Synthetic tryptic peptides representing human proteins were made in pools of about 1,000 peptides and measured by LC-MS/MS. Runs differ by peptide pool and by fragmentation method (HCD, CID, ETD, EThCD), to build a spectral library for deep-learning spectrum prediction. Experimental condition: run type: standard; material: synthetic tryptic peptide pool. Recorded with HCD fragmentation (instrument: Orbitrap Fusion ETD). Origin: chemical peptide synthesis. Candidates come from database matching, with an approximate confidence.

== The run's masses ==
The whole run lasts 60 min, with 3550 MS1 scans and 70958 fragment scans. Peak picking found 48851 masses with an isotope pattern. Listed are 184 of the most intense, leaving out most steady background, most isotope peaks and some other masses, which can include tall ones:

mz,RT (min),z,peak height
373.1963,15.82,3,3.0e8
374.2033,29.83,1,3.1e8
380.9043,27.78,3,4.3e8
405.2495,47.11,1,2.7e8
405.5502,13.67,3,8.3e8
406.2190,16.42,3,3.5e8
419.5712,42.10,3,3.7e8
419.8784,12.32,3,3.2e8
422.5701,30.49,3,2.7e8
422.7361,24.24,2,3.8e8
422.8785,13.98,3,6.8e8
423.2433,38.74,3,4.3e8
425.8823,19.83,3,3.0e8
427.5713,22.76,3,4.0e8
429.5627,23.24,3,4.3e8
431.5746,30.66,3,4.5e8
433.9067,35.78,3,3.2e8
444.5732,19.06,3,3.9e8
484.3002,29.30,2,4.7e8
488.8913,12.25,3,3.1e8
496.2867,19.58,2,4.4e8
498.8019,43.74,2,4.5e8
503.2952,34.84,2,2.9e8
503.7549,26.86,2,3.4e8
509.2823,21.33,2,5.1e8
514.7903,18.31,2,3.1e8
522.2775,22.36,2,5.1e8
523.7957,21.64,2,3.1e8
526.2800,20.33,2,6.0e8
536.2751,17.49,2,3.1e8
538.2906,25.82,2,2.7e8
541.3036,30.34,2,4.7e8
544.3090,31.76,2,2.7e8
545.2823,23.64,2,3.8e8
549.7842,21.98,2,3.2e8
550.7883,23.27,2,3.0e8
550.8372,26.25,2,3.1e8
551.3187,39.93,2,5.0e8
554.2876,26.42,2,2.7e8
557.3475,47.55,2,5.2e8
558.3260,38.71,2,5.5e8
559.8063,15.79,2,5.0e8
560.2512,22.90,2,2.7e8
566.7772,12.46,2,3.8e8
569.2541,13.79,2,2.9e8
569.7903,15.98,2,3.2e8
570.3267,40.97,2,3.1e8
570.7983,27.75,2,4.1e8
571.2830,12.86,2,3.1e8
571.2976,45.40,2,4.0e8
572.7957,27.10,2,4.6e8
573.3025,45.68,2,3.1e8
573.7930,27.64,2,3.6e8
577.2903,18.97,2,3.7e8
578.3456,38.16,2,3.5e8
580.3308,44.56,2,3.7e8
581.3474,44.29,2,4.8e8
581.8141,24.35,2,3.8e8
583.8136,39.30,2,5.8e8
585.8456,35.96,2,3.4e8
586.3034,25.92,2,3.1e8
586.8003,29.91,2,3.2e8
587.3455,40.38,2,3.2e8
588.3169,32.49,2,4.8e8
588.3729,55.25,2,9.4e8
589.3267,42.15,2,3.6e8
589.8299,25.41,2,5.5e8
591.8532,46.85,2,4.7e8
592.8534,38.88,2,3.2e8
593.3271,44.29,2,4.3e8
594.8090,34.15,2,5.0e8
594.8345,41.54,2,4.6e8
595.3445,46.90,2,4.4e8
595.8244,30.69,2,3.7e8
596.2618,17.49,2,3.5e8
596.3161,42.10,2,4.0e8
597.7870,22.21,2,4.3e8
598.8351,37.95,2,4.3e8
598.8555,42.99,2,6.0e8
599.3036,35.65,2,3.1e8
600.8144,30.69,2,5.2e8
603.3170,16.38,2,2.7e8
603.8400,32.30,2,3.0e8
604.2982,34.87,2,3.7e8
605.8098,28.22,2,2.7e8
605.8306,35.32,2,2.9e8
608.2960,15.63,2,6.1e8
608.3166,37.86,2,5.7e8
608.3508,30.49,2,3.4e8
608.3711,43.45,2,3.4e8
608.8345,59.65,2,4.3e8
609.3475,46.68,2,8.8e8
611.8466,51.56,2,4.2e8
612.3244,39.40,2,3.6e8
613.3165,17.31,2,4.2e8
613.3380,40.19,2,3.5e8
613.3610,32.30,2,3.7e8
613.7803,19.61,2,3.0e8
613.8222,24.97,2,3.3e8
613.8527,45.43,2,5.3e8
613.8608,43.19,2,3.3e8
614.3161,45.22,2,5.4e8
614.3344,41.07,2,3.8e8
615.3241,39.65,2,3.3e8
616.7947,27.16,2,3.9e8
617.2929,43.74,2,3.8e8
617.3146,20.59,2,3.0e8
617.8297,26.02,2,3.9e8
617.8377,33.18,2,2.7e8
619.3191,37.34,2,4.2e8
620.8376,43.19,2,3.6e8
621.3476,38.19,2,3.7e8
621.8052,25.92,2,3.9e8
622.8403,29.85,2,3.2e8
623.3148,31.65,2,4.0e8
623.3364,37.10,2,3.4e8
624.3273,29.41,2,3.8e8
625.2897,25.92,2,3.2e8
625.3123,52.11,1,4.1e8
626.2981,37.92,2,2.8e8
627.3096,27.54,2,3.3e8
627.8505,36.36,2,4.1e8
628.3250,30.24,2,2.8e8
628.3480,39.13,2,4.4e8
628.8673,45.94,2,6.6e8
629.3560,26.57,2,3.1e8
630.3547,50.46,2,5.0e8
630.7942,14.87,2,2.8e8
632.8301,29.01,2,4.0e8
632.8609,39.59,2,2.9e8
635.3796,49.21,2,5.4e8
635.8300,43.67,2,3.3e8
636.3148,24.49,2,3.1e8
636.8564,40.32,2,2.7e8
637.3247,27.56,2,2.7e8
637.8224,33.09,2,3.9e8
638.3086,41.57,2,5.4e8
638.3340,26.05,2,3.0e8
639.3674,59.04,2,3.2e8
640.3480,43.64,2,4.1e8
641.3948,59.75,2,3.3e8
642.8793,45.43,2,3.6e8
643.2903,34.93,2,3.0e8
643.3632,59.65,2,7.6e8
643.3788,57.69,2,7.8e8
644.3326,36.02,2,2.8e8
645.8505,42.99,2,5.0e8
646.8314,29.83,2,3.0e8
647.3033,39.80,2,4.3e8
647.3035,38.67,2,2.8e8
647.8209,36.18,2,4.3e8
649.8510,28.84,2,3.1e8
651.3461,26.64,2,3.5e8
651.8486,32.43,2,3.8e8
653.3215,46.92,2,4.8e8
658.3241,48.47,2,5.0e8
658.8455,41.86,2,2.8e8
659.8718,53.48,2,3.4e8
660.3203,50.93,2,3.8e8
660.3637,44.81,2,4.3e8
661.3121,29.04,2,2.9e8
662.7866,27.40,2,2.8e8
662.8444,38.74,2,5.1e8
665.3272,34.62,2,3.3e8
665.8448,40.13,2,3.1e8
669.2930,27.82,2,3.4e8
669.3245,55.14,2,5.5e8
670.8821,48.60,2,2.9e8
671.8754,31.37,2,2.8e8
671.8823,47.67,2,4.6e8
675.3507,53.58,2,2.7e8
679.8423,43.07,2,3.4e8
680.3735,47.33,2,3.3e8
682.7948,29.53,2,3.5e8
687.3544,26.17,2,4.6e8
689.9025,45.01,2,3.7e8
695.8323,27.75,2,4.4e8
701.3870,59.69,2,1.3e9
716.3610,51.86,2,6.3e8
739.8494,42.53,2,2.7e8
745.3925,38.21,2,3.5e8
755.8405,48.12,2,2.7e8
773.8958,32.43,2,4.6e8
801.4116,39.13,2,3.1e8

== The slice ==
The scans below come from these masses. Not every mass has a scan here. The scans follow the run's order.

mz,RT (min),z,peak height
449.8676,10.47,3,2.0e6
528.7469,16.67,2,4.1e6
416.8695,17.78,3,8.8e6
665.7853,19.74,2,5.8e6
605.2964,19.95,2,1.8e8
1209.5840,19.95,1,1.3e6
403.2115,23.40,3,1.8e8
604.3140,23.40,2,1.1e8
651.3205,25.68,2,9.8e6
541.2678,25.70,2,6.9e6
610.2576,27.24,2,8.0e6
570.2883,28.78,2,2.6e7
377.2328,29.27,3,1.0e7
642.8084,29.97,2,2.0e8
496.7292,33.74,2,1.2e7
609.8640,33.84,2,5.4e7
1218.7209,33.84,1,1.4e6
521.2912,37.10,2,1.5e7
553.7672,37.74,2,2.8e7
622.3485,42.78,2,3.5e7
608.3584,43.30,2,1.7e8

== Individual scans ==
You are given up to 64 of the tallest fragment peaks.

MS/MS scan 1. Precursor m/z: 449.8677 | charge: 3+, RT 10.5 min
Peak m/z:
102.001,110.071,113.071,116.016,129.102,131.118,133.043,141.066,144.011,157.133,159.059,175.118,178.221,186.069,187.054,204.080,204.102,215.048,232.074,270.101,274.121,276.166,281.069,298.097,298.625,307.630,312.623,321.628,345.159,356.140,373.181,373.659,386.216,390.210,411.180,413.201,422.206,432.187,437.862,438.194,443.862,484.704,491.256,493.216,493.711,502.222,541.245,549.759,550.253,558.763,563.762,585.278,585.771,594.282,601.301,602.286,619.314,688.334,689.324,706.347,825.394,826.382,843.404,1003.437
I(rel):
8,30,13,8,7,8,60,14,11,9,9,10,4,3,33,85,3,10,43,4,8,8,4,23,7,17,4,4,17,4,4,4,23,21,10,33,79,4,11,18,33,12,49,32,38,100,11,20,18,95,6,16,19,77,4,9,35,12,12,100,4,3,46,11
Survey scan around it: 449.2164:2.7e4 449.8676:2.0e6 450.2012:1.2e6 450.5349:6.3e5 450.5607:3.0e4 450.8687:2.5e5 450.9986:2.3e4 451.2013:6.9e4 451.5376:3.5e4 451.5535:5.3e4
Match: C[Carbamidomethyl]ALC[Carbamidomethyl]HSQTNTR
Certainty: 0.99
Annotation:
- 110.07: imm H
- 133.04: a1
- 175.12: y1
- 204.08: a2
- 232.07: b2
- 270.10: internal-C[Carbamidomethyl]H-CO
- 274.12: internal-LC[Carbamidomethyl]
- 276.17: y2
- 298.10: internal-C[Carbamidomethyl]H
- 312.62: b5-H2O(2+)
- 321.63: b5(2+)
- 345.16: b3
- 356.14: b6-H2O(2+)
- 373.18: y3-NH3
- 390.21: y3
- 411.18: internal-LC[Carbamidomethyl]H
- 413.20: y7-H2O(2+)
- 422.21: y7(2+)
- 443.86: precursor-H2O(3+)
- 491.26: y4
- 493.22: y8-H2O(2+)
- 493.71: y8-NH3(2+)
- 502.22: y8(2+)
- 549.76: y9-H2O(2+)
- 550.25: y9-NH3(2+)
- 558.76: y9(2+)
- 585.28: y10-H2O(2+)
- 585.77: y10-NH3(2+)
- 594.28: y10(2+)
- 601.30: y5-H2O
- 602.29: y5-NH3
- 619.31: y5
- 688.33: y6-H2O
- 689.32: y6-NH3
- 706.35: y6
- 825.39: y7-H2O
- 826.38: y7-NH3
- 843.40: y7
- 1003.44: y8

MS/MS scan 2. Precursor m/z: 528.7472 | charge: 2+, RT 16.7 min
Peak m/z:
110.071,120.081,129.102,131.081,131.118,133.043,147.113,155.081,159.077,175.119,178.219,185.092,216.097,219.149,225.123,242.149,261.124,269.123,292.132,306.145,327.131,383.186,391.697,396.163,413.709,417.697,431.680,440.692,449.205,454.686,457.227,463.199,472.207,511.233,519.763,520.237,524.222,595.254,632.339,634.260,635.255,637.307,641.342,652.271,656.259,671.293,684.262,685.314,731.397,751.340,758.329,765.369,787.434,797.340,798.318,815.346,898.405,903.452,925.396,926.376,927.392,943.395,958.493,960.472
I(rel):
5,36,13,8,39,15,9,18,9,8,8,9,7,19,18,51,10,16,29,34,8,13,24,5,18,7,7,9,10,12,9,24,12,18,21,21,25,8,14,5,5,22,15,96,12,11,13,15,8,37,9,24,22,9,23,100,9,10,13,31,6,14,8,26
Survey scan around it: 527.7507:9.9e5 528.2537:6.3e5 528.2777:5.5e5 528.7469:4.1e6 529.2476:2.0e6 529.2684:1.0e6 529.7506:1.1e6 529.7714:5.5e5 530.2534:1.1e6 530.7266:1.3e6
Match: LQGSHNQC[Carbamidomethyl]L
Certainty: 0.99
Annotation:
- 110.07: imm H
- 133.04: imm C(cam)
- 225.12: b2-NH3
- 242.15: b2
- 292.13: y2
- 383.19: b7(2+)
- 396.16: internal-GSHN
- 454.69: b8-NH3(2+)
- 463.20: b8(2+)
- 472.21: y8(2+)
- 520.24: precursor-NH3(2+)
- 637.31: b6
- 671.29: y5
- 758.33: y6
- 765.37: b7
- 797.34: y7-H2O
- 798.32: y7-NH3
- 815.35: y7
- 925.40: b8
- 926.38: y8-NH3
- 927.39: y8-NH3 iso1
- 943.40: y8

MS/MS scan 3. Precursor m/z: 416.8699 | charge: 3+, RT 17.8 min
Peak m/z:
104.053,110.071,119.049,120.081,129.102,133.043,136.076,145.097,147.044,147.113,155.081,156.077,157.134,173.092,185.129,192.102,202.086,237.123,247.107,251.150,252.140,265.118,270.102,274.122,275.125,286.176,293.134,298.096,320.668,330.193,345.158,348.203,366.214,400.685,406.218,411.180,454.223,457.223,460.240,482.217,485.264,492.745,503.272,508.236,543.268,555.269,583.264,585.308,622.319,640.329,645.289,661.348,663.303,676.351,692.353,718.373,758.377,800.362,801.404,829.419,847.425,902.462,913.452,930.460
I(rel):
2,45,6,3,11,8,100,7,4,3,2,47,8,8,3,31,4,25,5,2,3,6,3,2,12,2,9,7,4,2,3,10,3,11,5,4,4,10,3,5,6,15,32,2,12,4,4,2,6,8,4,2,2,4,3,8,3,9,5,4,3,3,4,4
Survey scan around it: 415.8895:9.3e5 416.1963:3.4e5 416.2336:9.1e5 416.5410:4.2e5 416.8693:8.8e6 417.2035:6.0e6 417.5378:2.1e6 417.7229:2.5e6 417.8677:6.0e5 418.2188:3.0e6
Match: YTALC[Carbamidomethyl]HPLHH
Certainty: 0.99
Annotation:
- 110.07: imm H
- 133.04: imm C(cam)
- 136.08: imm Y
- 145.10: internal-TA-CO
- 155.08: internal-TA-H2O
- 156.08: y1
- 157.13: internal-AL-CO
- 173.09: internal-TA
- 185.13: internal-AL
- 237.12: a2
- 247.11: b2-H2O
- 251.15: internal-LH
- 252.14: y4(2+)
- 265.12: b2
- 270.10: internal-C[Carbamidomethyl]H-CO
- 274.12: internal-LC[Carbamidomethyl]
- 275.13: y2-H2O
- 286.18: internal-TAL
- 293.13: y2
- 298.10: internal-C[Carbamidomethyl]H
- 320.67: y5(2+)
- 345.16: internal-ALC[Carbamidomethyl]
- 348.20: internal-HPL
- 400.69: y6(2+)
- 406.22: y3
- 411.18: internal-LC[Carbamidomethyl]H
- 457.22: y7(2+)
- 482.22: internal-ALC[Carbamidomethyl]H
- 485.26: y4-H2O
- 492.75: y8(2+)
- 503.27: y4
- 508.24: internal-LC[Carbamidomethyl]HP
- 543.27: y9(2+)
- 640.33: y5
- 800.36: y6
- 913.45: y7

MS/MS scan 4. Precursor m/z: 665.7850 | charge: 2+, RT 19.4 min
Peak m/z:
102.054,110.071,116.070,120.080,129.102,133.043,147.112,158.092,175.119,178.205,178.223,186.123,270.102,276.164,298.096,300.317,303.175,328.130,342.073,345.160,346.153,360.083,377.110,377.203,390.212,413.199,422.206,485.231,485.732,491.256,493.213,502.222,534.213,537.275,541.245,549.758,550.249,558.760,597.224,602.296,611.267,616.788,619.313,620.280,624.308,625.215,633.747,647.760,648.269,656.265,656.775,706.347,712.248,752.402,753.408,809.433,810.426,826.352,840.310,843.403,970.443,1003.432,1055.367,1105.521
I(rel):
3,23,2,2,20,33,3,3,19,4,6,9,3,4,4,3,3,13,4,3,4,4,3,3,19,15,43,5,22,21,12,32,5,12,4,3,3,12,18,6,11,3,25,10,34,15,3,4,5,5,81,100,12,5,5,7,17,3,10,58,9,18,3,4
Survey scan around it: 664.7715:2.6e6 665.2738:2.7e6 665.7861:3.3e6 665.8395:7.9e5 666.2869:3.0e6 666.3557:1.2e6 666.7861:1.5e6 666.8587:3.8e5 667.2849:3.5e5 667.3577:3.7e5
Relative to scan 1, this peptide measures about 17.03 Da lighter. Recurring here: that scan's y4, y5, y6, y7, y7(2+), y8, y8(2+) and y9(2+). Shifted by that mass: scan 1's b3 to 328.13.
Match: C[Pyro-carbamidomethyl]ALC[Carbamidomethyl]HSQTNTR
Certainty: 0.75
Annotation:
- 110.07: imm H
- 133.04: imm C(cam)
- 158.09: y1-NH3
- 175.12: y1
- 270.10: internal-C[Carbamidomethyl]H-CO
- 276.16: y2
- 298.10: internal-C[Carbamidomethyl]H
- 328.13: b3
- 345.16: y6-NH3(2+)
- 390.21: y3
- 413.20: y7-H2O(2+)
- 422.21: y7(2+)
- 491.26: y4
- 493.21: y8-H2O(2+)
- 502.22: y8(2+)
- 549.76: y9-H2O(2+)
- 550.25: y9-NH3(2+)
- 558.76: y9(2+)
- 597.22: a5
- 602.30: y5-NH3
- 619.31: y5
- 625.22: b5
- 656.78: precursor-H2O(2+)
- 706.35: y6
- 712.25: b6
- 840.31: b7
- 843.40: y7
- 1003.43: y8

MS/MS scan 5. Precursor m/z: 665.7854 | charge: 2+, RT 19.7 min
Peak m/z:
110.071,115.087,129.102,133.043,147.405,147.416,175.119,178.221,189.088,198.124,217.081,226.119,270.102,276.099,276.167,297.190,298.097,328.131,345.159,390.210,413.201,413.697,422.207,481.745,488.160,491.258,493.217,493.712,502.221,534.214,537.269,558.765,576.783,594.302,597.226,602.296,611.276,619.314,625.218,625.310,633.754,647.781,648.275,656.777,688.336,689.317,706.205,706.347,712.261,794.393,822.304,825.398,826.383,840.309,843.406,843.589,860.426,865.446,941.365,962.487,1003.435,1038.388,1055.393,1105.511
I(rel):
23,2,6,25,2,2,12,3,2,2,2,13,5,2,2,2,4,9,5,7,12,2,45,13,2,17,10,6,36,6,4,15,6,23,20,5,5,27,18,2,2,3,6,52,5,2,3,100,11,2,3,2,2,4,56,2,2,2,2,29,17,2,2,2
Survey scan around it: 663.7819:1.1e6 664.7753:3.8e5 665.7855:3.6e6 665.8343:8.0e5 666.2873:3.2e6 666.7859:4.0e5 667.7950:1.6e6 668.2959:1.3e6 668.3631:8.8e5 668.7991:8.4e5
Compared with scan 1, this peptide measures about 17.03 Da lighter. Shared peaks include that scan's y4, y5, y6, y7, y7(2+), y8, y8(2+) and y9(2+). Moved by the same mass: that scan's b3 to 328.13.
Match: C[Pyro-carbamidomethyl]ALC[Carbamidomethyl]HSQTNTR
Certainty: 0.75
Annotation:
- 110.07: imm H
- 133.04: imm C(cam)
- 175.12: y1
- 270.10: internal-C[Carbamidomethyl]H-CO
- 276.17: y2
- 298.10: internal-C[Carbamidomethyl]H
- 328.13: b3
- 345.16: y6-NH3(2+)
- 390.21: y3
- 413.20: y7-H2O(2+)
- 413.70: y7-NH3(2+)
- 422.21: y7(2+)
- 488.16: b4
- 491.26: y4
- 493.22: y8-H2O(2+)
- 493.71: y8-NH3(2+)
- 502.22: y8(2+)
- 558.77: y9(2+)
- 597.23: a5
- 602.30: y5-NH3
- 619.31: y5
- 625.22: b5
- 656.78: precursor-H2O(2+)
- 688.34: y6-H2O
- 689.32: y6-NH3
- 706.35: y6
- 712.26: b6
- 822.30: b7-H2O
- 825.40: y7-H2O
- 826.38: y7-NH3
- 840.31: b7
- 843.41: y7
- 941.37: b8
- 1003.44: y8
- 1038.39: b9-NH3
- 1055.39: b9

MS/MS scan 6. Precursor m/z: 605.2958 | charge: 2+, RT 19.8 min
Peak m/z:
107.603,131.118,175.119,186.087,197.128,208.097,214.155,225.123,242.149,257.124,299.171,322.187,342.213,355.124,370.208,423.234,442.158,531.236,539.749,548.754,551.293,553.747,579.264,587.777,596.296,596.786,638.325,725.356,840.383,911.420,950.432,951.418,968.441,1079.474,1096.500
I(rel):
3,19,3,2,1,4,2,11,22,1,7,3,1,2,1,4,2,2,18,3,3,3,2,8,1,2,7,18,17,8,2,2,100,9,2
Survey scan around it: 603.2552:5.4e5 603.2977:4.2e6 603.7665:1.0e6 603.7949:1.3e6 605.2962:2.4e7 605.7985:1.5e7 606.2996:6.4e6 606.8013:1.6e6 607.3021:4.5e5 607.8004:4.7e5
Match: LQGADSSQTFR
Certainty: 0.99
Annotation:
- 175.12: y1
- 186.09: internal-QG
- 214.16: a2
- 225.12: b2-NH3
- 242.15: b2
- 257.12: internal-QGA
- 299.17: b3
- 322.19: y2
- 342.21: a4
- 370.21: b4
- 423.23: y3
- 539.75: y10-H2O(2+)
- 548.75: y10(2+)
- 551.29: y4
- 596.30: precursor-H2O(2+)
- 596.79: precursor-NH3(2+)
- 638.33: y5
- 725.36: y6
- 840.38: y7
- 911.42: y8
- 950.43: y9-H2O
- 951.42: y9-NH3
- 968.44: y9
- 1079.47: y10-NH3
- 1096.50: y10

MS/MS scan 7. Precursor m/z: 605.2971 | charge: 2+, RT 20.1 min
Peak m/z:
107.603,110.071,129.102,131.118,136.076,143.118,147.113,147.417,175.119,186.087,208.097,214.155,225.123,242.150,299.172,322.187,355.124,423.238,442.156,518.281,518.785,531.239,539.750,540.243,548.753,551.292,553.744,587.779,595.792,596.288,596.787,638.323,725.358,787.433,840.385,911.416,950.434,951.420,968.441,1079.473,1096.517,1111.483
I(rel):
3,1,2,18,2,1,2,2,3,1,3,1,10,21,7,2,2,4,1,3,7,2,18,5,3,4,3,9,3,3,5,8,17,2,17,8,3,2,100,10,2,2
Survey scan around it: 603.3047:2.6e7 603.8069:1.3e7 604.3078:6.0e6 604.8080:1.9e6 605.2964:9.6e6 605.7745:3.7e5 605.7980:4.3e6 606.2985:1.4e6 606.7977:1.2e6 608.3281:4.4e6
Same precursor as scan 6 and at about the same time. The peaks in common include scan 6's y3, y4, y5, y6, y7, y8, y9 and y10(2+).
Match: LQGADSSQTFR
Certainty: 0.99
Annotation:
- 175.12: y1
- 186.09: internal-QG
- 214.16: a2
- 225.12: b2-NH3
- 242.15: b2
- 299.17: b3
- 322.19: y2
- 423.24: y3
- 539.75: y10-H2O(2+)
- 540.24: y10-NH3(2+)
- 548.75: y10(2+)
- 551.29: y4
- 596.29: precursor-H2O(2+)
- 596.79: precursor-NH3(2+)
- 638.32: y5
- 725.36: y6
- 840.39: y7
- 911.42: y8
- 950.43: y9-H2O
- 951.42: y9-NH3
- 968.44: y9
- 1079.47: y10-NH3

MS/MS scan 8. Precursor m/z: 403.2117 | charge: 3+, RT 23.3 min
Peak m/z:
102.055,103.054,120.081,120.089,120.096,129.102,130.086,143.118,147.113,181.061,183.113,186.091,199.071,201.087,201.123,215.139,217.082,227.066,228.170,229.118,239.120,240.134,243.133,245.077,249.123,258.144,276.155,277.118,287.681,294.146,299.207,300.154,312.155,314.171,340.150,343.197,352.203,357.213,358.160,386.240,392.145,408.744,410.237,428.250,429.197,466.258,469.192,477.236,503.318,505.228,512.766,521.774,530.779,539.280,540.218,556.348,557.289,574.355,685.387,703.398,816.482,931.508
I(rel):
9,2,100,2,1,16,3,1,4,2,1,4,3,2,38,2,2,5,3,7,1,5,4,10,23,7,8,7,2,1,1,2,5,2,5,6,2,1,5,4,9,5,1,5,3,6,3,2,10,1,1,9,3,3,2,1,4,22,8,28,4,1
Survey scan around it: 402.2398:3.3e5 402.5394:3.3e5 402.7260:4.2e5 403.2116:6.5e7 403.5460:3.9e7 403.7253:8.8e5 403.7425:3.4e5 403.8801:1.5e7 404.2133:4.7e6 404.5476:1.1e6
Match: FEDIEAVKEK
Certainty: 0.99
Annotation:
- 102.06: imm E
- 120.08: imm F
- 129.10: y1-H2O
- 130.09: y1-NH3
- 147.11: y1
- 201.09: internal-EA
- 201.12: internal-DI-CO
- 215.14: internal-IE-CO
- 217.08: internal-ED-CO
- 227.07: internal-ED-H2O
- 228.17: internal-VK
- 229.12: internal-DI
- 243.13: internal-IE
- 245.08: internal-ED
- 249.12: a2
- 258.14: y2-H2O
- 276.16: y2
- 277.12: b2
- 287.68: y5(2+)
- 299.21: internal-AVK
- 300.15: internal-EAV
- 314.17: internal-IEA
- 340.15: internal-EDI-H2O
- 343.20: y6-H2O(2+)
- 352.20: y6(2+)
- 357.21: internal-VKE
- 358.16: internal-EDI
- 386.24: y3-H2O
- 392.15: b3
- 408.74: y7(2+)
- 428.25: internal-EAVK
- 429.20: internal-DIEA
- 466.26: y8(2+)
- 477.24: a4
- 503.32: y4
- 505.23: b4
- 521.77: y9-H2O(2+)
- 530.78: y9(2+)
- 556.35: y5-H2O
- 574.36: y5
- 685.39: y6-H2O
- 703.40: y6
- 816.48: y7
- 931.51: y8

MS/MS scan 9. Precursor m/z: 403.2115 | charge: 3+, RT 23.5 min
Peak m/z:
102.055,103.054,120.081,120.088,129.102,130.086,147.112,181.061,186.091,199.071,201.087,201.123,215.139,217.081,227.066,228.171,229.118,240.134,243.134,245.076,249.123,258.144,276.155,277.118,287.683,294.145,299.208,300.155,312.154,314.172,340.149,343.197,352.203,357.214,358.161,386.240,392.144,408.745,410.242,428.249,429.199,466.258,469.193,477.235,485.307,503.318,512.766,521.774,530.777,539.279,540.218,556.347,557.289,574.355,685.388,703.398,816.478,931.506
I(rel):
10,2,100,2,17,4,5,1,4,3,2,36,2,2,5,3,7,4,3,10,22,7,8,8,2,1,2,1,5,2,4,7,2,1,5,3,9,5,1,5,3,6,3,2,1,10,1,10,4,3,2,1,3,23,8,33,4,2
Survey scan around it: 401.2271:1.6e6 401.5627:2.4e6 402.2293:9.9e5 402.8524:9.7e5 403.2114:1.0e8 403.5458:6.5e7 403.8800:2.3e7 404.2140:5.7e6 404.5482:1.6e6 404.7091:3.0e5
The same precursor as scan 8 and at about the same time. Shared peaks include that scan's y5(2+), y6, y6(2+), y7, y7(2+), y8, y8(2+) and y9(2+).
Match: FEDIEAVKEK
Certainty: 0.99
Annotation:
- 102.06: imm E
- 120.08: imm F
- 129.10: y1-H2O
- 130.09: y1-NH3
- 147.11: y1
- 201.09: internal-EA
- 201.12: internal-DI-CO
- 215.14: internal-IE-CO
- 217.08: internal-ED-CO
- 227.07: internal-ED-H2O
- 228.17: internal-VK
- 229.12: internal-DI
- 243.13: internal-IE
- 245.08: internal-ED
- 249.12: a2
- 258.14: y2-H2O
- 276.16: y2
- 277.12: b2
- 287.68: y5(2+)
- 299.21: internal-AVK
- 300.16: internal-EAV
- 314.17: internal-IEA
- 340.15: internal-EDI-H2O
- 343.20: y6-H2O(2+)
- 352.20: y6(2+)
- 357.21: internal-VKE
- 358.16: internal-EDI
- 386.24: y3-H2O
- 392.14: b3
- 408.75: y7(2+)
- 428.25: internal-EAVK
- 429.20: internal-DIEA
- 466.26: y8(2+)
- 485.31: y4-H2O
- 503.32: y4
- 521.77: y9-H2O(2+)
- 530.78: y9(2+)
- 556.35: y5-H2O
- 574.36: y5
- 685.39: y6-H2O
- 703.40: y6
- 816.48: y7
- 931.51: y8

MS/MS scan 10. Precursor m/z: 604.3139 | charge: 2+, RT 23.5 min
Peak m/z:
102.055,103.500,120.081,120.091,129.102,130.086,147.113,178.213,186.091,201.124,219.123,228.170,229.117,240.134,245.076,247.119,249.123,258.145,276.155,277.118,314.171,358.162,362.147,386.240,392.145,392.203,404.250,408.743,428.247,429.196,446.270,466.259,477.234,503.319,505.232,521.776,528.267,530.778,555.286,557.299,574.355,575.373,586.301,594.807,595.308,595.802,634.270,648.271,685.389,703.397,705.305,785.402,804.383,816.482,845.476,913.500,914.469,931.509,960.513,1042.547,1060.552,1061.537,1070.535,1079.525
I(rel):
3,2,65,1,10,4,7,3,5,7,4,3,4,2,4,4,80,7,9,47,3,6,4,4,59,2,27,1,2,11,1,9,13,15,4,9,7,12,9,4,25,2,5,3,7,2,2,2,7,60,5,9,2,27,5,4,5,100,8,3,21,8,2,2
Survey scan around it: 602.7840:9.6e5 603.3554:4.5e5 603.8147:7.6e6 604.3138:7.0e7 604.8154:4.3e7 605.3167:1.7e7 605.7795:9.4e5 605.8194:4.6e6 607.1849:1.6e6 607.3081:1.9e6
Same neutral mass as scan 8, in a different charge state and at about the same time. Shared peaks include that scan's y4, y5, y6, y7, y7(2+), y8, y8(2+) and y9(2+).
Match: FEDIEAVKEK
Certainty: 0.99
Annotation:
- 102.06: imm E
- 120.08: imm F
- 129.10: y1-H2O
- 130.09: y1-NH3
- 147.11: y1
- 201.12: internal-DI-CO
- 228.17: internal-VK
- 229.12: internal-DI
- 245.08: internal-ED
- 249.12: a2
- 258.15: y2-H2O
- 276.16: y2
- 277.12: b2
- 314.17: internal-IEA
- 358.16: internal-EDI
- 386.24: y3-H2O
- 392.15: b3
- 404.25: y3
- 408.74: y7(2+)
- 428.25: internal-EAVK
- 429.20: internal-DIEA
- 466.26: y8(2+)
- 477.23: a4
- 503.32: y4
- 505.23: b4
- 521.78: y9-H2O(2+)
- 530.78: y9(2+)
- 574.36: y5
- 595.31: precursor-H2O(2+)
- 595.80: precursor-NH3(2+)
- 634.27: b5
- 685.39: y6-H2O
- 703.40: y6
- 705.31: b6
- 804.38: b7
- 816.48: y7
- 913.50: y8-H2O
- 914.47: b8-H2O
- 931.51: y8
- 1042.55: y9-H2O
- 1060.55: y9

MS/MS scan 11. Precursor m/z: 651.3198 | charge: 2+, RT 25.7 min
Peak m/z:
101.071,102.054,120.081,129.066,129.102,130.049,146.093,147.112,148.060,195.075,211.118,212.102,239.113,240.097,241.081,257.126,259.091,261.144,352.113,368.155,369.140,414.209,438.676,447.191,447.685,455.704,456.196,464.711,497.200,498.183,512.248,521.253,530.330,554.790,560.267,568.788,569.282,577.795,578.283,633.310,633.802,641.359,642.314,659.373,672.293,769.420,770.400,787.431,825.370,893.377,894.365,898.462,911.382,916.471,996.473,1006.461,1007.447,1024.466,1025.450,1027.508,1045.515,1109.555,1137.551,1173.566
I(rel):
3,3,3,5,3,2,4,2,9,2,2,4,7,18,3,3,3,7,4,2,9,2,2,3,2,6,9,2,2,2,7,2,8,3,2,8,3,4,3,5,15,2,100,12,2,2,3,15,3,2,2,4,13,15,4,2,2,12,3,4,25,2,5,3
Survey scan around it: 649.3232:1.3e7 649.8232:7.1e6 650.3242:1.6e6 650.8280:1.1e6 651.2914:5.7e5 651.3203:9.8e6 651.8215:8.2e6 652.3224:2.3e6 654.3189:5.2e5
Match: QQEEQERLLE
Certainty: 0.99
Annotation:
- 101.07: a1
- 102.05: imm E
- 130.05: y1-H2O
- 148.06: y1
- 239.11: b2-H2O
- 240.10: b2-NH3
- 241.08: internal-EE-H2O
- 257.13: b2
- 259.09: internal-EE
- 261.14: y2
- 368.16: b3-H2O
- 369.14: b3-NH3
- 414.21: internal-QER
- 455.70: b7-H2O(2+)
- 456.20: b7-NH3(2+)
- 464.71: b7(2+)
- 497.20: b4-H2O
- 498.18: b4-NH3
- 512.25: b8-H2O(2+)
- 521.25: b8(2+)
- 530.33: y4
- 568.79: b9-H2O(2+)
- 569.28: b9-NH3(2+)
- 577.80: b9(2+)
- 578.28: y9-H2O(2+)
- 641.36: y5-H2O
- 642.31: precursor-H2O(2+)
- 659.37: y5
- 769.42: y6-H2O
- 770.40: y6-NH3
- 787.43: y6
- 898.46: y7-H2O
- 911.38: b7-NH3
- 916.47: y7
- 1024.47: b8-NH3
- 1027.51: y8-H2O
- 1045.52: y8
- 1137.55: b9-NH3
- 1173.57: y9

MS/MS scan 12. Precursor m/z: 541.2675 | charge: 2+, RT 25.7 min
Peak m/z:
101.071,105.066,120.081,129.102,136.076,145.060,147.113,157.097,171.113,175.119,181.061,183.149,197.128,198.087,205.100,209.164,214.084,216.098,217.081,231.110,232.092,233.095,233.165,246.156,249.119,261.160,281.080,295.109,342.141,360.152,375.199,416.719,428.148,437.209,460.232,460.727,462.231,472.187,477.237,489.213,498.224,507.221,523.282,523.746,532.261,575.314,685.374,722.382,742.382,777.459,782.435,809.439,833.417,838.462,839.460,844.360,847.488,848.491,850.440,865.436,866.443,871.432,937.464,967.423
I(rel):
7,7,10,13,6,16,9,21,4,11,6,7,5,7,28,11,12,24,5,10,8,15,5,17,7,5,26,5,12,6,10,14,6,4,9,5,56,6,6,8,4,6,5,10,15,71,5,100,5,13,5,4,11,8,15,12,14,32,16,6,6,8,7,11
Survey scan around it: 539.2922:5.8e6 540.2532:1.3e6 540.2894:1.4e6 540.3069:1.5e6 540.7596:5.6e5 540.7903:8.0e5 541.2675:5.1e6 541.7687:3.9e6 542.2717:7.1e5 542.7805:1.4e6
Match: SGSQFLSEAR
Certainty: 0.99
Annotation:
- 101.07: imm Q
- 120.08: imm F
- 145.06: b2
- 175.12: y1
- 198.09: internal-SQ-H2O
- 214.08: b3-H2O
- 216.10: internal-SQ
- 217.08: internal-SE
- 232.09: b3
- 233.17: internal-FL-CO
- 246.16: y2
- 261.16: internal-FL
- 342.14: b4-H2O
- 360.15: b4
- 375.20: y3
- 416.72: y7-H2O(2+)
- 460.23: y8-H2O(2+)
- 460.73: y8-NH3(2+)
- 462.23: y4
- 477.24: internal-FLSE
- 489.21: b5-H2O
- 507.22: b5
- 532.26: precursor-H2O(2+)
- 575.31: y5
- 722.38: y6
- 833.42: y7-NH3
- 850.44: y7
- 937.46: y8

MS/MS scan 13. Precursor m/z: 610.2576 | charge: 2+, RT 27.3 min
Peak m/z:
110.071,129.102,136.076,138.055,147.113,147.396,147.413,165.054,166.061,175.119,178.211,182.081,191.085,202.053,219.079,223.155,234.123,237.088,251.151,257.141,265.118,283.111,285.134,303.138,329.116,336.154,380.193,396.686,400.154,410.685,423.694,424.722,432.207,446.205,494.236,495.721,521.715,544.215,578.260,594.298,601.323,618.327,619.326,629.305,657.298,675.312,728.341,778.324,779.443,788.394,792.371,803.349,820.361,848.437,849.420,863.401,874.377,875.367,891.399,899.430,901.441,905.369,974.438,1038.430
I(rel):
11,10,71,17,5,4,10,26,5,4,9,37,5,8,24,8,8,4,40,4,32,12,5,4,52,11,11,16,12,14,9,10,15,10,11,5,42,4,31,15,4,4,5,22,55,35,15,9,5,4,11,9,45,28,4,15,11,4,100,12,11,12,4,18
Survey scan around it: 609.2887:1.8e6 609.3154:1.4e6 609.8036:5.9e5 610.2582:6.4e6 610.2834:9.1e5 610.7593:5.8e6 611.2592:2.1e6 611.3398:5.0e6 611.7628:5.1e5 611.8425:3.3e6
Match: LHENYYAM[Oxidation]Y
Certainty: 0.99
Annotation:
- 110.07: imm H
- 136.08: imm Y
- 182.08: y1
- 191.09: internal-AM[Oxidation]-CO
- 219.08: internal-AM[Oxidation]
- 223.16: a2
- 251.15: b2
- 265.12: y2-CH4SO
- 329.12: y2
- 336.15: y3-CH4SO
- 380.19: b3
- 400.15: y3
- 410.69: b6(2+)
- 446.21: b7(2+)
- 494.24: b4
- 544.22: internal-HENY
- 578.26: precursor-CH4SO(2+)
- 629.31: a5
- 657.30: b5
- 792.37: a6
- 820.36: b6
- 863.40: a7
- 874.38: b7-NH3
- 875.37: b7-NH3 iso1
- 891.40: b7
- 905.37: y7-CH4SO
- 974.44: b8-CH4SO
- 1038.43: b8

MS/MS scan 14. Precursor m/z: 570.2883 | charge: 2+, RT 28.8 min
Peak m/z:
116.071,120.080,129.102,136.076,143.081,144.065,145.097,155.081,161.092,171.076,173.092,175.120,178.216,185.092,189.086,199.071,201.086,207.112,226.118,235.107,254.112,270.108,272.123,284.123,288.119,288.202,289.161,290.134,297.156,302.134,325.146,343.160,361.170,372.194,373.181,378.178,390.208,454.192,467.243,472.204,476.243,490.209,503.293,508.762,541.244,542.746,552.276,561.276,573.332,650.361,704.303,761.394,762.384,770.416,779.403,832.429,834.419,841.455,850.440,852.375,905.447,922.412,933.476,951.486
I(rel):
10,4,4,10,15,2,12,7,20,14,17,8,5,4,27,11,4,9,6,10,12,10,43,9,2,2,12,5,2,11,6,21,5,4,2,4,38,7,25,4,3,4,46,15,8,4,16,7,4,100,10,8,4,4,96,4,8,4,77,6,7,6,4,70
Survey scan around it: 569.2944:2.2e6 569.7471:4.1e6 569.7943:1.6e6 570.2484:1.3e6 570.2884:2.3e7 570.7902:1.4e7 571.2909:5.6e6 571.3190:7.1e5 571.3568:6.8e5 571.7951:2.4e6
Match: STTAEFLTNR
Certainty: 0.99
Annotation:
- 120.08: imm F
- 145.10: internal-TA-CO
- 155.08: internal-TA-H2O
- 161.09: a2
- 171.08: b2-H2O
- 173.09: internal-TA
- 175.12: y1
- 189.09: b2
- 201.09: internal-AE
- 272.12: b3-H2O
- 284.12: internal-TAE-H2O
- 289.16: y2
- 290.13: b3
- 302.13: internal-TAE
- 343.16: b4-H2O
- 361.17: b4
- 372.19: y3-H2O
- 373.18: y3-NH3
- 390.21: y3
- 467.24: y8-H2O(2+)
- 472.20: b5-H2O
- 476.24: y8(2+)
- 490.21: b5
- 503.29: y4
- 561.28: precursor-H2O(2+)
- 650.36: y5
- 761.39: y6-H2O
- 762.38: y6-H2O iso1
- 779.40: y6
- 832.43: y7-H2O
- 850.44: y7
- 933.48: y8-H2O
- 951.49: y8

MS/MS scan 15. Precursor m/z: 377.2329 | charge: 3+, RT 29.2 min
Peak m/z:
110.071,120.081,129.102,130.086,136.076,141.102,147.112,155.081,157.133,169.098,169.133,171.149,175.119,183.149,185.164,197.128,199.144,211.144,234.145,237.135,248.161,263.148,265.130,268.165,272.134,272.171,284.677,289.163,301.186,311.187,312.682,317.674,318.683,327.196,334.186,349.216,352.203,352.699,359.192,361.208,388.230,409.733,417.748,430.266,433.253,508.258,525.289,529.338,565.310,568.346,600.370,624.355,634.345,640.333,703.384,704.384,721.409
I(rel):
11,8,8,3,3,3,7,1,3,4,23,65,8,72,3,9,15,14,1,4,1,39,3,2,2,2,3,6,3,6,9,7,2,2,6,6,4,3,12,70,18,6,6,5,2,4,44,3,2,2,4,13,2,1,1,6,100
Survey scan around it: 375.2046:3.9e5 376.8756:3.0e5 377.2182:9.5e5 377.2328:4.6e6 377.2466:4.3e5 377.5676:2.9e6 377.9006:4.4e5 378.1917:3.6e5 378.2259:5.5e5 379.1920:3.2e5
Match: VVPIPVHVNR
Certainty: 0.99
Annotation:
- 110.07: imm H
- 169.13: internal-VP-CO
- 171.15: a2
- 175.12: y1
- 183.15: internal-PI-CO
- 197.13: internal-VP
- 199.14: b2
- 211.14: internal-PI
- 237.14: internal-VH
- 263.15: y4(2+)
- 272.13: y2-NH3
- 289.16: y2
- 311.19: y8(3+)
- 312.68: y5(2+)
- 334.19: internal-PVH
- 352.70: y6-NH3(2+)
- 361.21: y6(2+)
- 388.23: y3
- 417.75: y7(2+)
- 433.25: internal-PVHV
- 508.26: y4-NH3
- 525.29: y4
- 624.36: y5
- 704.38: y6-NH3
- 721.41: y6

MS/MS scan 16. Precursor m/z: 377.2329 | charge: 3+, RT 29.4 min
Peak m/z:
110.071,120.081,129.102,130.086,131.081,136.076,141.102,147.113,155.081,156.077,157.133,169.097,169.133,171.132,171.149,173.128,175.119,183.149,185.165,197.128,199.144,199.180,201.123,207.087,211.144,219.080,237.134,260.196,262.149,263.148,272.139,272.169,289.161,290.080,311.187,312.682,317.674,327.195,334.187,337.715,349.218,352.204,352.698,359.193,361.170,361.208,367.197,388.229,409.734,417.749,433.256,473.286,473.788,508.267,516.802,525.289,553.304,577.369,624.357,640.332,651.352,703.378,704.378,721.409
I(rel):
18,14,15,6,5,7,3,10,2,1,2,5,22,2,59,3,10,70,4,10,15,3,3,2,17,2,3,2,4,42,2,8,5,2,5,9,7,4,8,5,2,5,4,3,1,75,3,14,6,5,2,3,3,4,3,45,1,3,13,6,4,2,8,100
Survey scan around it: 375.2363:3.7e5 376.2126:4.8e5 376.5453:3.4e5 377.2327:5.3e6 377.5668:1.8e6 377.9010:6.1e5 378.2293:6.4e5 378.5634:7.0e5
The same precursor as scan 15 and at about the same time. Shared peaks include scan 15's y4, y4(2+), y5, y5(2+), y6, y6(2+), y7(2+) and y8(3+).
Match: VVPIPVHVNR
Certainty: 0.99
Annotation:
- 110.07: imm H
- 169.13: internal-VP-CO
- 171.15: a2
- 175.12: y1
- 183.15: internal-PI-CO
- 197.13: internal-VP
- 199.14: b2
- 211.14: internal-PI
- 237.13: internal-VH
- 263.15: y4(2+)
- 272.14: y2-NH3
- 289.16: y2
- 311.19: y8(3+)
- 312.68: y5(2+)
- 334.19: internal-PVH
- 352.70: y6-NH3(2+)
- 361.21: y6(2+)
- 388.23: y3
- 417.75: y7(2+)
- 433.26: internal-PVHV
- 525.29: y4
- 624.36: y5
- 704.38: y6-NH3
- 721.41: y6

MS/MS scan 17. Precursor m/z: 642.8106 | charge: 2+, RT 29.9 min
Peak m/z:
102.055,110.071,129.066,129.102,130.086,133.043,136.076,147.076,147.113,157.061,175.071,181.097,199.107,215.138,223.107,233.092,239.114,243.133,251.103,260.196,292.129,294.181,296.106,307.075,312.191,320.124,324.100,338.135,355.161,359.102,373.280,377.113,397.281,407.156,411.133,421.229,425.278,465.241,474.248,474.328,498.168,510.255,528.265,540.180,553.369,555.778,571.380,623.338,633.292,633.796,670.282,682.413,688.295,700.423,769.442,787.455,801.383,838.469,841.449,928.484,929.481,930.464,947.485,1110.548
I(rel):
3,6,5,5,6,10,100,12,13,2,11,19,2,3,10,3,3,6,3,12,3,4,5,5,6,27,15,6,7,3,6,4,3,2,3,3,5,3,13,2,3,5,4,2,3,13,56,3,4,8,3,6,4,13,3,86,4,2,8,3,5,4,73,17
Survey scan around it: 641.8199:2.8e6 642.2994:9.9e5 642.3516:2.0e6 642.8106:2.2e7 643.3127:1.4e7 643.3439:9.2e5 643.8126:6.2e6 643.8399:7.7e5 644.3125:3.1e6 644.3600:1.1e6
Match: SSYC[Carbamidomethyl]SEPTLLK
Certainty: 0.99
Annotation:
- 102.06: imm E
- 129.10: y1-H2O
- 130.09: y1-NH3
- 133.04: imm C(cam)
- 136.08: imm Y
- 147.08: a2
- 147.11: y1
- 157.06: b2-H2O
- 175.07: b2
- 181.10: internal-PT-H2O
- 199.11: internal-PT
- 215.14: internal-TL
- 223.11: internal-SY-CO
- 233.09: internal-SY-H2O
- 251.10: internal-SY
- 260.20: y2
- 294.18: internal-PTL-H2O
- 296.11: internal-YC[Carbamidomethyl]-CO
- 312.19: internal-PTL
- 320.12: b3-H2O
- 324.10: internal-YC[Carbamidomethyl]
- 338.14: b3
- 359.10: internal-C[Carbamidomethyl]SE-H2O
- 373.28: y3
- 377.11: internal-C[Carbamidomethyl]SE
- 411.13: internal-SYC[Carbamidomethyl]
- 425.28: internal-PTLL
- 465.24: y8-H2O(2+)
- 474.25: y8(2+)
- 474.33: y4
- 498.17: b4
- 540.18: internal-YC[Carbamidomethyl]SE
- 553.37: y5-H2O
- 555.78: y9(2+)
- 571.38: y5
- 682.41: y6-H2O
- 700.42: y6
- 769.44: y7-H2O
- 787.46: y7
- 929.48: y8-H2O
- 930.46: y8-NH3
- 947.49: y8
- 1110.55: y9

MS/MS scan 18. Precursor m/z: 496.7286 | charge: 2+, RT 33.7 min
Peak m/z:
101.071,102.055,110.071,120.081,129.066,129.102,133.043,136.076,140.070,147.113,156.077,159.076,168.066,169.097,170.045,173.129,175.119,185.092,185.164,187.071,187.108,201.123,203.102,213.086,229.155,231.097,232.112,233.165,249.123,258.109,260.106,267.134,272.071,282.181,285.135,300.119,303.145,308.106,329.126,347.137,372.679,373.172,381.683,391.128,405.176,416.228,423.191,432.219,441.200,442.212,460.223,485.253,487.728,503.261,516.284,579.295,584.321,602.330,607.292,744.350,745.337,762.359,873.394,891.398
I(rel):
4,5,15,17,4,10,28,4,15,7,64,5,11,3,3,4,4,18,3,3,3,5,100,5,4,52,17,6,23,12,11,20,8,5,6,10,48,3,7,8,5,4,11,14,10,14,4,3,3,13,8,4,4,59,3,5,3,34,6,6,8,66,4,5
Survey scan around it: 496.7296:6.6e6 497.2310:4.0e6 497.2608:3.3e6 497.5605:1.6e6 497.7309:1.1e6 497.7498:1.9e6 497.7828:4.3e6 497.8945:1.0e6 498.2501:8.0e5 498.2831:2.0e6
Match: TEC[Carbamidomethyl]VSLFH
Certainty: 0.99
Annotation:
- 102.06: imm E
- 110.07: imm H
- 120.08: imm F
- 133.04: imm C(cam)
- 156.08: y1
- 169.10: internal-VS-H2O
- 173.13: internal-SL-CO
- 187.11: internal-VS
- 201.12: internal-SL
- 203.10: a2
- 213.09: b2-H2O
- 231.10: b2
- 232.11: internal-C[Carbamidomethyl]V-CO
- 260.11: internal-C[Carbamidomethyl]V
- 285.14: y2-H2O
- 303.15: y2
- 329.13: internal-C[Carbamidomethyl]VS-H2O
- 347.14: internal-C[Carbamidomethyl]VS
- 372.68: y6-H2O(2+)
- 381.68: y6(2+)
- 391.13: b3
- 416.23: y3
- 460.22: internal-C[Carbamidomethyl]VSL
- 485.25: y4-H2O
- 487.73: precursor-H2O(2+)
- 503.26: y4
- 584.32: y5-H2O
- 602.33: y5
- 744.35: y6-H2O
- 762.36: y6
- 873.39: y7-H2O
- 891.40: y7

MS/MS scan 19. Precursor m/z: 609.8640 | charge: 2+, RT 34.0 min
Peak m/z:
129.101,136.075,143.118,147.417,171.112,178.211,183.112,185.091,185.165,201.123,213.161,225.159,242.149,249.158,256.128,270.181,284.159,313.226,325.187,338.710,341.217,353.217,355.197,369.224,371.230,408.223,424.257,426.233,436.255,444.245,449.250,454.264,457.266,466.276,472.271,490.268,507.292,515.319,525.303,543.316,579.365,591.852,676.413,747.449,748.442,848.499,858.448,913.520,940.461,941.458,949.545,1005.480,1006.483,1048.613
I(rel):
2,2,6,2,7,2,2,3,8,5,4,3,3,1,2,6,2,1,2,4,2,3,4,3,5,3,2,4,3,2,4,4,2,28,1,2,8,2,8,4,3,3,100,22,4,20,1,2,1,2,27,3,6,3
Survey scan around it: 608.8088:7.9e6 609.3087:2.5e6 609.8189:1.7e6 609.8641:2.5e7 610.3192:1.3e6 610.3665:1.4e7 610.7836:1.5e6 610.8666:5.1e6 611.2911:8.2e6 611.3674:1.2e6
Match: GLVTTAPLPPPR
Certainty: 0.99
Annotation:
- 143.12: a2
- 171.11: b2
- 183.11: internal-VT-H2O
- 185.17: internal-LV-CO
- 201.12: internal-VT
- 213.16: internal-LV
- 270.18: b3
- 338.71: y6(2+)
- 353.22: b4-H2O
- 369.22: y3
- 371.23: b4
- 449.25: y4-NH3
- 454.26: b5-H2O
- 466.28: y4
- 472.27: b5
- 515.32: a6
- 525.30: b6-H2O
- 543.32: b6
- 579.37: y5
- 676.41: y6
- 747.45: y7
- 748.44: y7 iso1
- 848.50: y8
- 949.55: y9
- 1048.61: y10

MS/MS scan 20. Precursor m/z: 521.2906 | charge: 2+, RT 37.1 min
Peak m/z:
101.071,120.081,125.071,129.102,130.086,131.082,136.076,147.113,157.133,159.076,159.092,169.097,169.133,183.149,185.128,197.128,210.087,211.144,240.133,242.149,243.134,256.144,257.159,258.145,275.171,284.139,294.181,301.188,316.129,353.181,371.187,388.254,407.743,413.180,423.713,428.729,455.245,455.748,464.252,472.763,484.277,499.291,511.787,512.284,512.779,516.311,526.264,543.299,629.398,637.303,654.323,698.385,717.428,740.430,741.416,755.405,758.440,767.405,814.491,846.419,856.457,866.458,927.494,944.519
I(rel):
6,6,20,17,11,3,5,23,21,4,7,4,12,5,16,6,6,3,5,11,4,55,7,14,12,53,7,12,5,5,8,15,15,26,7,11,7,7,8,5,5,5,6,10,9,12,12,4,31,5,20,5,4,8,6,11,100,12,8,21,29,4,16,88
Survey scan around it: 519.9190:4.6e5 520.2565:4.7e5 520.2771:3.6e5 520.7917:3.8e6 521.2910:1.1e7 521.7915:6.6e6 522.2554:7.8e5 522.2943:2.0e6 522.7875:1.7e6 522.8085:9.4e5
Match: PWELQLQK
Certainty: 0.99
Annotation:
- 101.07: imm Q
- 129.10: y1-H2O
- 130.09: y1-NH3
- 147.11: y1
- 159.09: imm W
- 242.15: internal-LQ
- 243.13: internal-EL
- 256.14: a2
- 257.16: y2-H2O
- 258.15: y2-NH3
- 275.17: y2
- 284.14: b2
- 316.13: internal-WE
- 353.18: internal-ELQ-H2O
- 371.19: internal-ELQ
- 388.25: y3
- 413.18: b3
- 464.25: y7-NH3(2+)
- 472.76: y7(2+)
- 484.28: internal-ELQL
- 499.29: y4-NH3
- 512.28: precursor-H2O(2+)
- 512.78: precursor-NH3(2+)
- 516.31: y4
- 526.26: b4
- 629.40: y5
- 637.30: b5-NH3
- 654.32: b5
- 740.43: y6-H2O
- 741.42: y6-NH3
- 758.44: y6
- 767.41: b6
- 927.49: y7-NH3
- 944.52: y7

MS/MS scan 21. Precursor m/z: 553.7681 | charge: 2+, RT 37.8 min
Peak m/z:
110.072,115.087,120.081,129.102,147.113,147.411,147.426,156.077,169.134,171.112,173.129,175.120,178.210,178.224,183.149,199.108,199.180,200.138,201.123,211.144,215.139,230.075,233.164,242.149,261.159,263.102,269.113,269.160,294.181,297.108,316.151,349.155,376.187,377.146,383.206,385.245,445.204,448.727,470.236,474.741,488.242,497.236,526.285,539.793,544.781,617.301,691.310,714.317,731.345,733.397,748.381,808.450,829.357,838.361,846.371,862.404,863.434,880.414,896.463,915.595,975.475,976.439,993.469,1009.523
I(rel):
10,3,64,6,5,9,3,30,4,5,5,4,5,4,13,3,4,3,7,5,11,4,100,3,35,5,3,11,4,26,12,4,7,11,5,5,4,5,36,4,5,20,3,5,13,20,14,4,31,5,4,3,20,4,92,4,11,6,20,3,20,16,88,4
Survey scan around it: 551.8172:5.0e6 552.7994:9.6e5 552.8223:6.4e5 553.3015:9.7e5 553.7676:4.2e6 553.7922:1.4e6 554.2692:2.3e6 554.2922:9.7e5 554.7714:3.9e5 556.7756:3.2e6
Match: IFDNFSNLH
Certainty: 0.99
Annotation:
- 110.07: imm H
- 120.08: imm F
- 156.08: y1
- 230.08: internal-DN
- 233.16: a2
- 261.16: b2
- 263.10: internal-FD
- 269.16: y2
- 349.16: internal-NFS
- 376.19: b3
- 377.15: internal-FDN
- 383.21: y3
- 470.24: y4
- 617.30: y5
- 714.32: y6-NH3
- 731.35: y6
- 829.36: y7-NH3
- 838.36: b7
- 846.37: y7

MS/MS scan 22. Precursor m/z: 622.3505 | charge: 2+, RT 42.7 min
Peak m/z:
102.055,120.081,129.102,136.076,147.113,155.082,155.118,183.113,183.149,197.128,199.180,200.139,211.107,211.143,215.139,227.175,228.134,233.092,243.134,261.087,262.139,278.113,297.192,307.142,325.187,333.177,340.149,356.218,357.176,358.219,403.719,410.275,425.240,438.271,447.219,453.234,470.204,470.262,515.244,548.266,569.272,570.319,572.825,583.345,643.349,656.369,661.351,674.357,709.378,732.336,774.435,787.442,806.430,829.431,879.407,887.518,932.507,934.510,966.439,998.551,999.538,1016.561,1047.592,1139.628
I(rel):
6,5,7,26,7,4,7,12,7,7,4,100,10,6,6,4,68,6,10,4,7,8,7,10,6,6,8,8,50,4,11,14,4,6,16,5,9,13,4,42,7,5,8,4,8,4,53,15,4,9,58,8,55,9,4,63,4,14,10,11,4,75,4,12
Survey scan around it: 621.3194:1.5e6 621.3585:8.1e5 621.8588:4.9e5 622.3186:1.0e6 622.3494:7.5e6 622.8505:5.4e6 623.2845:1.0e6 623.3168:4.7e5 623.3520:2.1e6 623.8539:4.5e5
Match: NLELLLTNADK
Certainty: 0.99
Annotation:
- 102.06: imm E
- 129.10: y1-H2O
- 147.11: y1
- 197.13: internal-LT-H2O
- 199.18: internal-LL-CO
- 200.14: a2
- 211.11: b2-NH3
- 215.14: internal-LT
- 227.18: internal-LL
- 228.13: b2
- 243.13: internal-LE
- 262.14: y2
- 333.18: y3
- 340.15: b3-NH3
- 356.22: internal-LEL
- 357.18: b3
- 447.22: y4
- 453.23: b4-NH3
- 470.26: b4
- 548.27: y5
- 583.35: b5
- 661.35: y6
- 774.44: y7
- 887.52: y8
- 998.55: y9-H2O
- 999.54: y9-NH3
- 1016.56: y9

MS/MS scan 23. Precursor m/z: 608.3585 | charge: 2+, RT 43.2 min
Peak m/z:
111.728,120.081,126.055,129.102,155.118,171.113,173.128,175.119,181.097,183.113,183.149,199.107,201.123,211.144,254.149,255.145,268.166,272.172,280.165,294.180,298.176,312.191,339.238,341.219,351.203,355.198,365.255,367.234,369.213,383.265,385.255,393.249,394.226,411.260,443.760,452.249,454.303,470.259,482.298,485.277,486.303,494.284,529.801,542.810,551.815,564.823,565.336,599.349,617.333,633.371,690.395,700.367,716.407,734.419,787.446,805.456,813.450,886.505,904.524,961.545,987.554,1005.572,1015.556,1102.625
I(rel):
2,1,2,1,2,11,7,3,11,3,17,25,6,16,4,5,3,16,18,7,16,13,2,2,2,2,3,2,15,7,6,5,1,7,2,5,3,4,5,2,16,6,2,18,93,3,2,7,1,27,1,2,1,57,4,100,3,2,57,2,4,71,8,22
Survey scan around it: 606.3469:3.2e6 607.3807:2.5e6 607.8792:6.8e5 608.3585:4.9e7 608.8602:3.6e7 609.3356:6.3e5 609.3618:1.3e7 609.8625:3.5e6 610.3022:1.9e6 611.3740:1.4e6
Match: IPTVATFTIPR
Certainty: 0.99
Annotation:
- 120.08: imm F
- 171.11: internal-VA
- 173.13: internal-TV-CO
- 175.12: y1
- 181.10: internal-PT-H2O
- 183.11: internal-TV-H2O
- 183.15: a2
- 199.11: internal-PT
- 201.12: internal-TV
- 211.14: b2
- 255.15: y2-NH3
- 272.17: y2
- 280.17: internal-PTV-H2O
- 294.18: b3-H2O
- 298.18: internal-PTV
- 312.19: b3
- 369.21: internal-PTVA
- 383.27: a4
- 385.26: y3
- 393.25: b4-H2O
- 394.23: y7-H2O(2+)
- 411.26: b4
- 443.76: y8-H2O(2+)
- 454.30: a5
- 470.26: internal-PTVAT
- 482.30: b5
- 486.30: y4
- 494.28: y9-H2O(2+)
- 542.81: y10-H2O(2+)
- 551.82: y10(2+)
- 565.34: b6-H2O
- 599.35: precursor-H2O(2+)
- 617.33: internal-PTVATF
- 633.37: y5
- 716.41: y6-H2O
- 734.42: y6
- 787.45: y7-H2O
- 805.46: y7
- 813.45: b8-H2O
- 904.52: y8
- 987.55: y9-H2O
- 1005.57: y9
- 1102.63: y10

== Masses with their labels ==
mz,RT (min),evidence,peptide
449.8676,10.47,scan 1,C[Carbamidomethyl]ALC[Carbamidomethyl]HSQTNTR
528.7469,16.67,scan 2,LQGSHNQC[Carbamidomethyl]L
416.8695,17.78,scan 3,YTALC[Carbamidomethyl]HPLHH
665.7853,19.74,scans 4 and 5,C[Pyro-carbamidomethyl]ALC[Carbamidomethyl]HSQTNTR (uncertain)
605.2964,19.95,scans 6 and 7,LQGADSSQTFR
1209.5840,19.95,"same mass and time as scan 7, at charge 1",LQGADSSQTFR
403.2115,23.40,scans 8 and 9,FEDIEAVKEK
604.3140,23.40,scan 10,FEDIEAVKEK
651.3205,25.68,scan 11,QQEEQERLLE
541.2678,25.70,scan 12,SGSQFLSEAR
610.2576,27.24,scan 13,LHENYYAM[Oxidation]Y
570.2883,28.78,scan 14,STTAEFLTNR
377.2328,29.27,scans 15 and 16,VVPIPVHVNR
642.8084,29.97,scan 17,SSYC[Carbamidomethyl]SEPTLLK
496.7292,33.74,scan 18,TEC[Carbamidomethyl]VSLFH
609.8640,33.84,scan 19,GLVTTAPLPPPR
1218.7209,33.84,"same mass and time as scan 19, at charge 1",GLVTTAPLPPPR
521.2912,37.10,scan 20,PWELQLQK
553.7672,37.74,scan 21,IFDNFSNLH
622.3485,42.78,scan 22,NLELLLTNADK
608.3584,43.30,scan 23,IPTVATFTIPR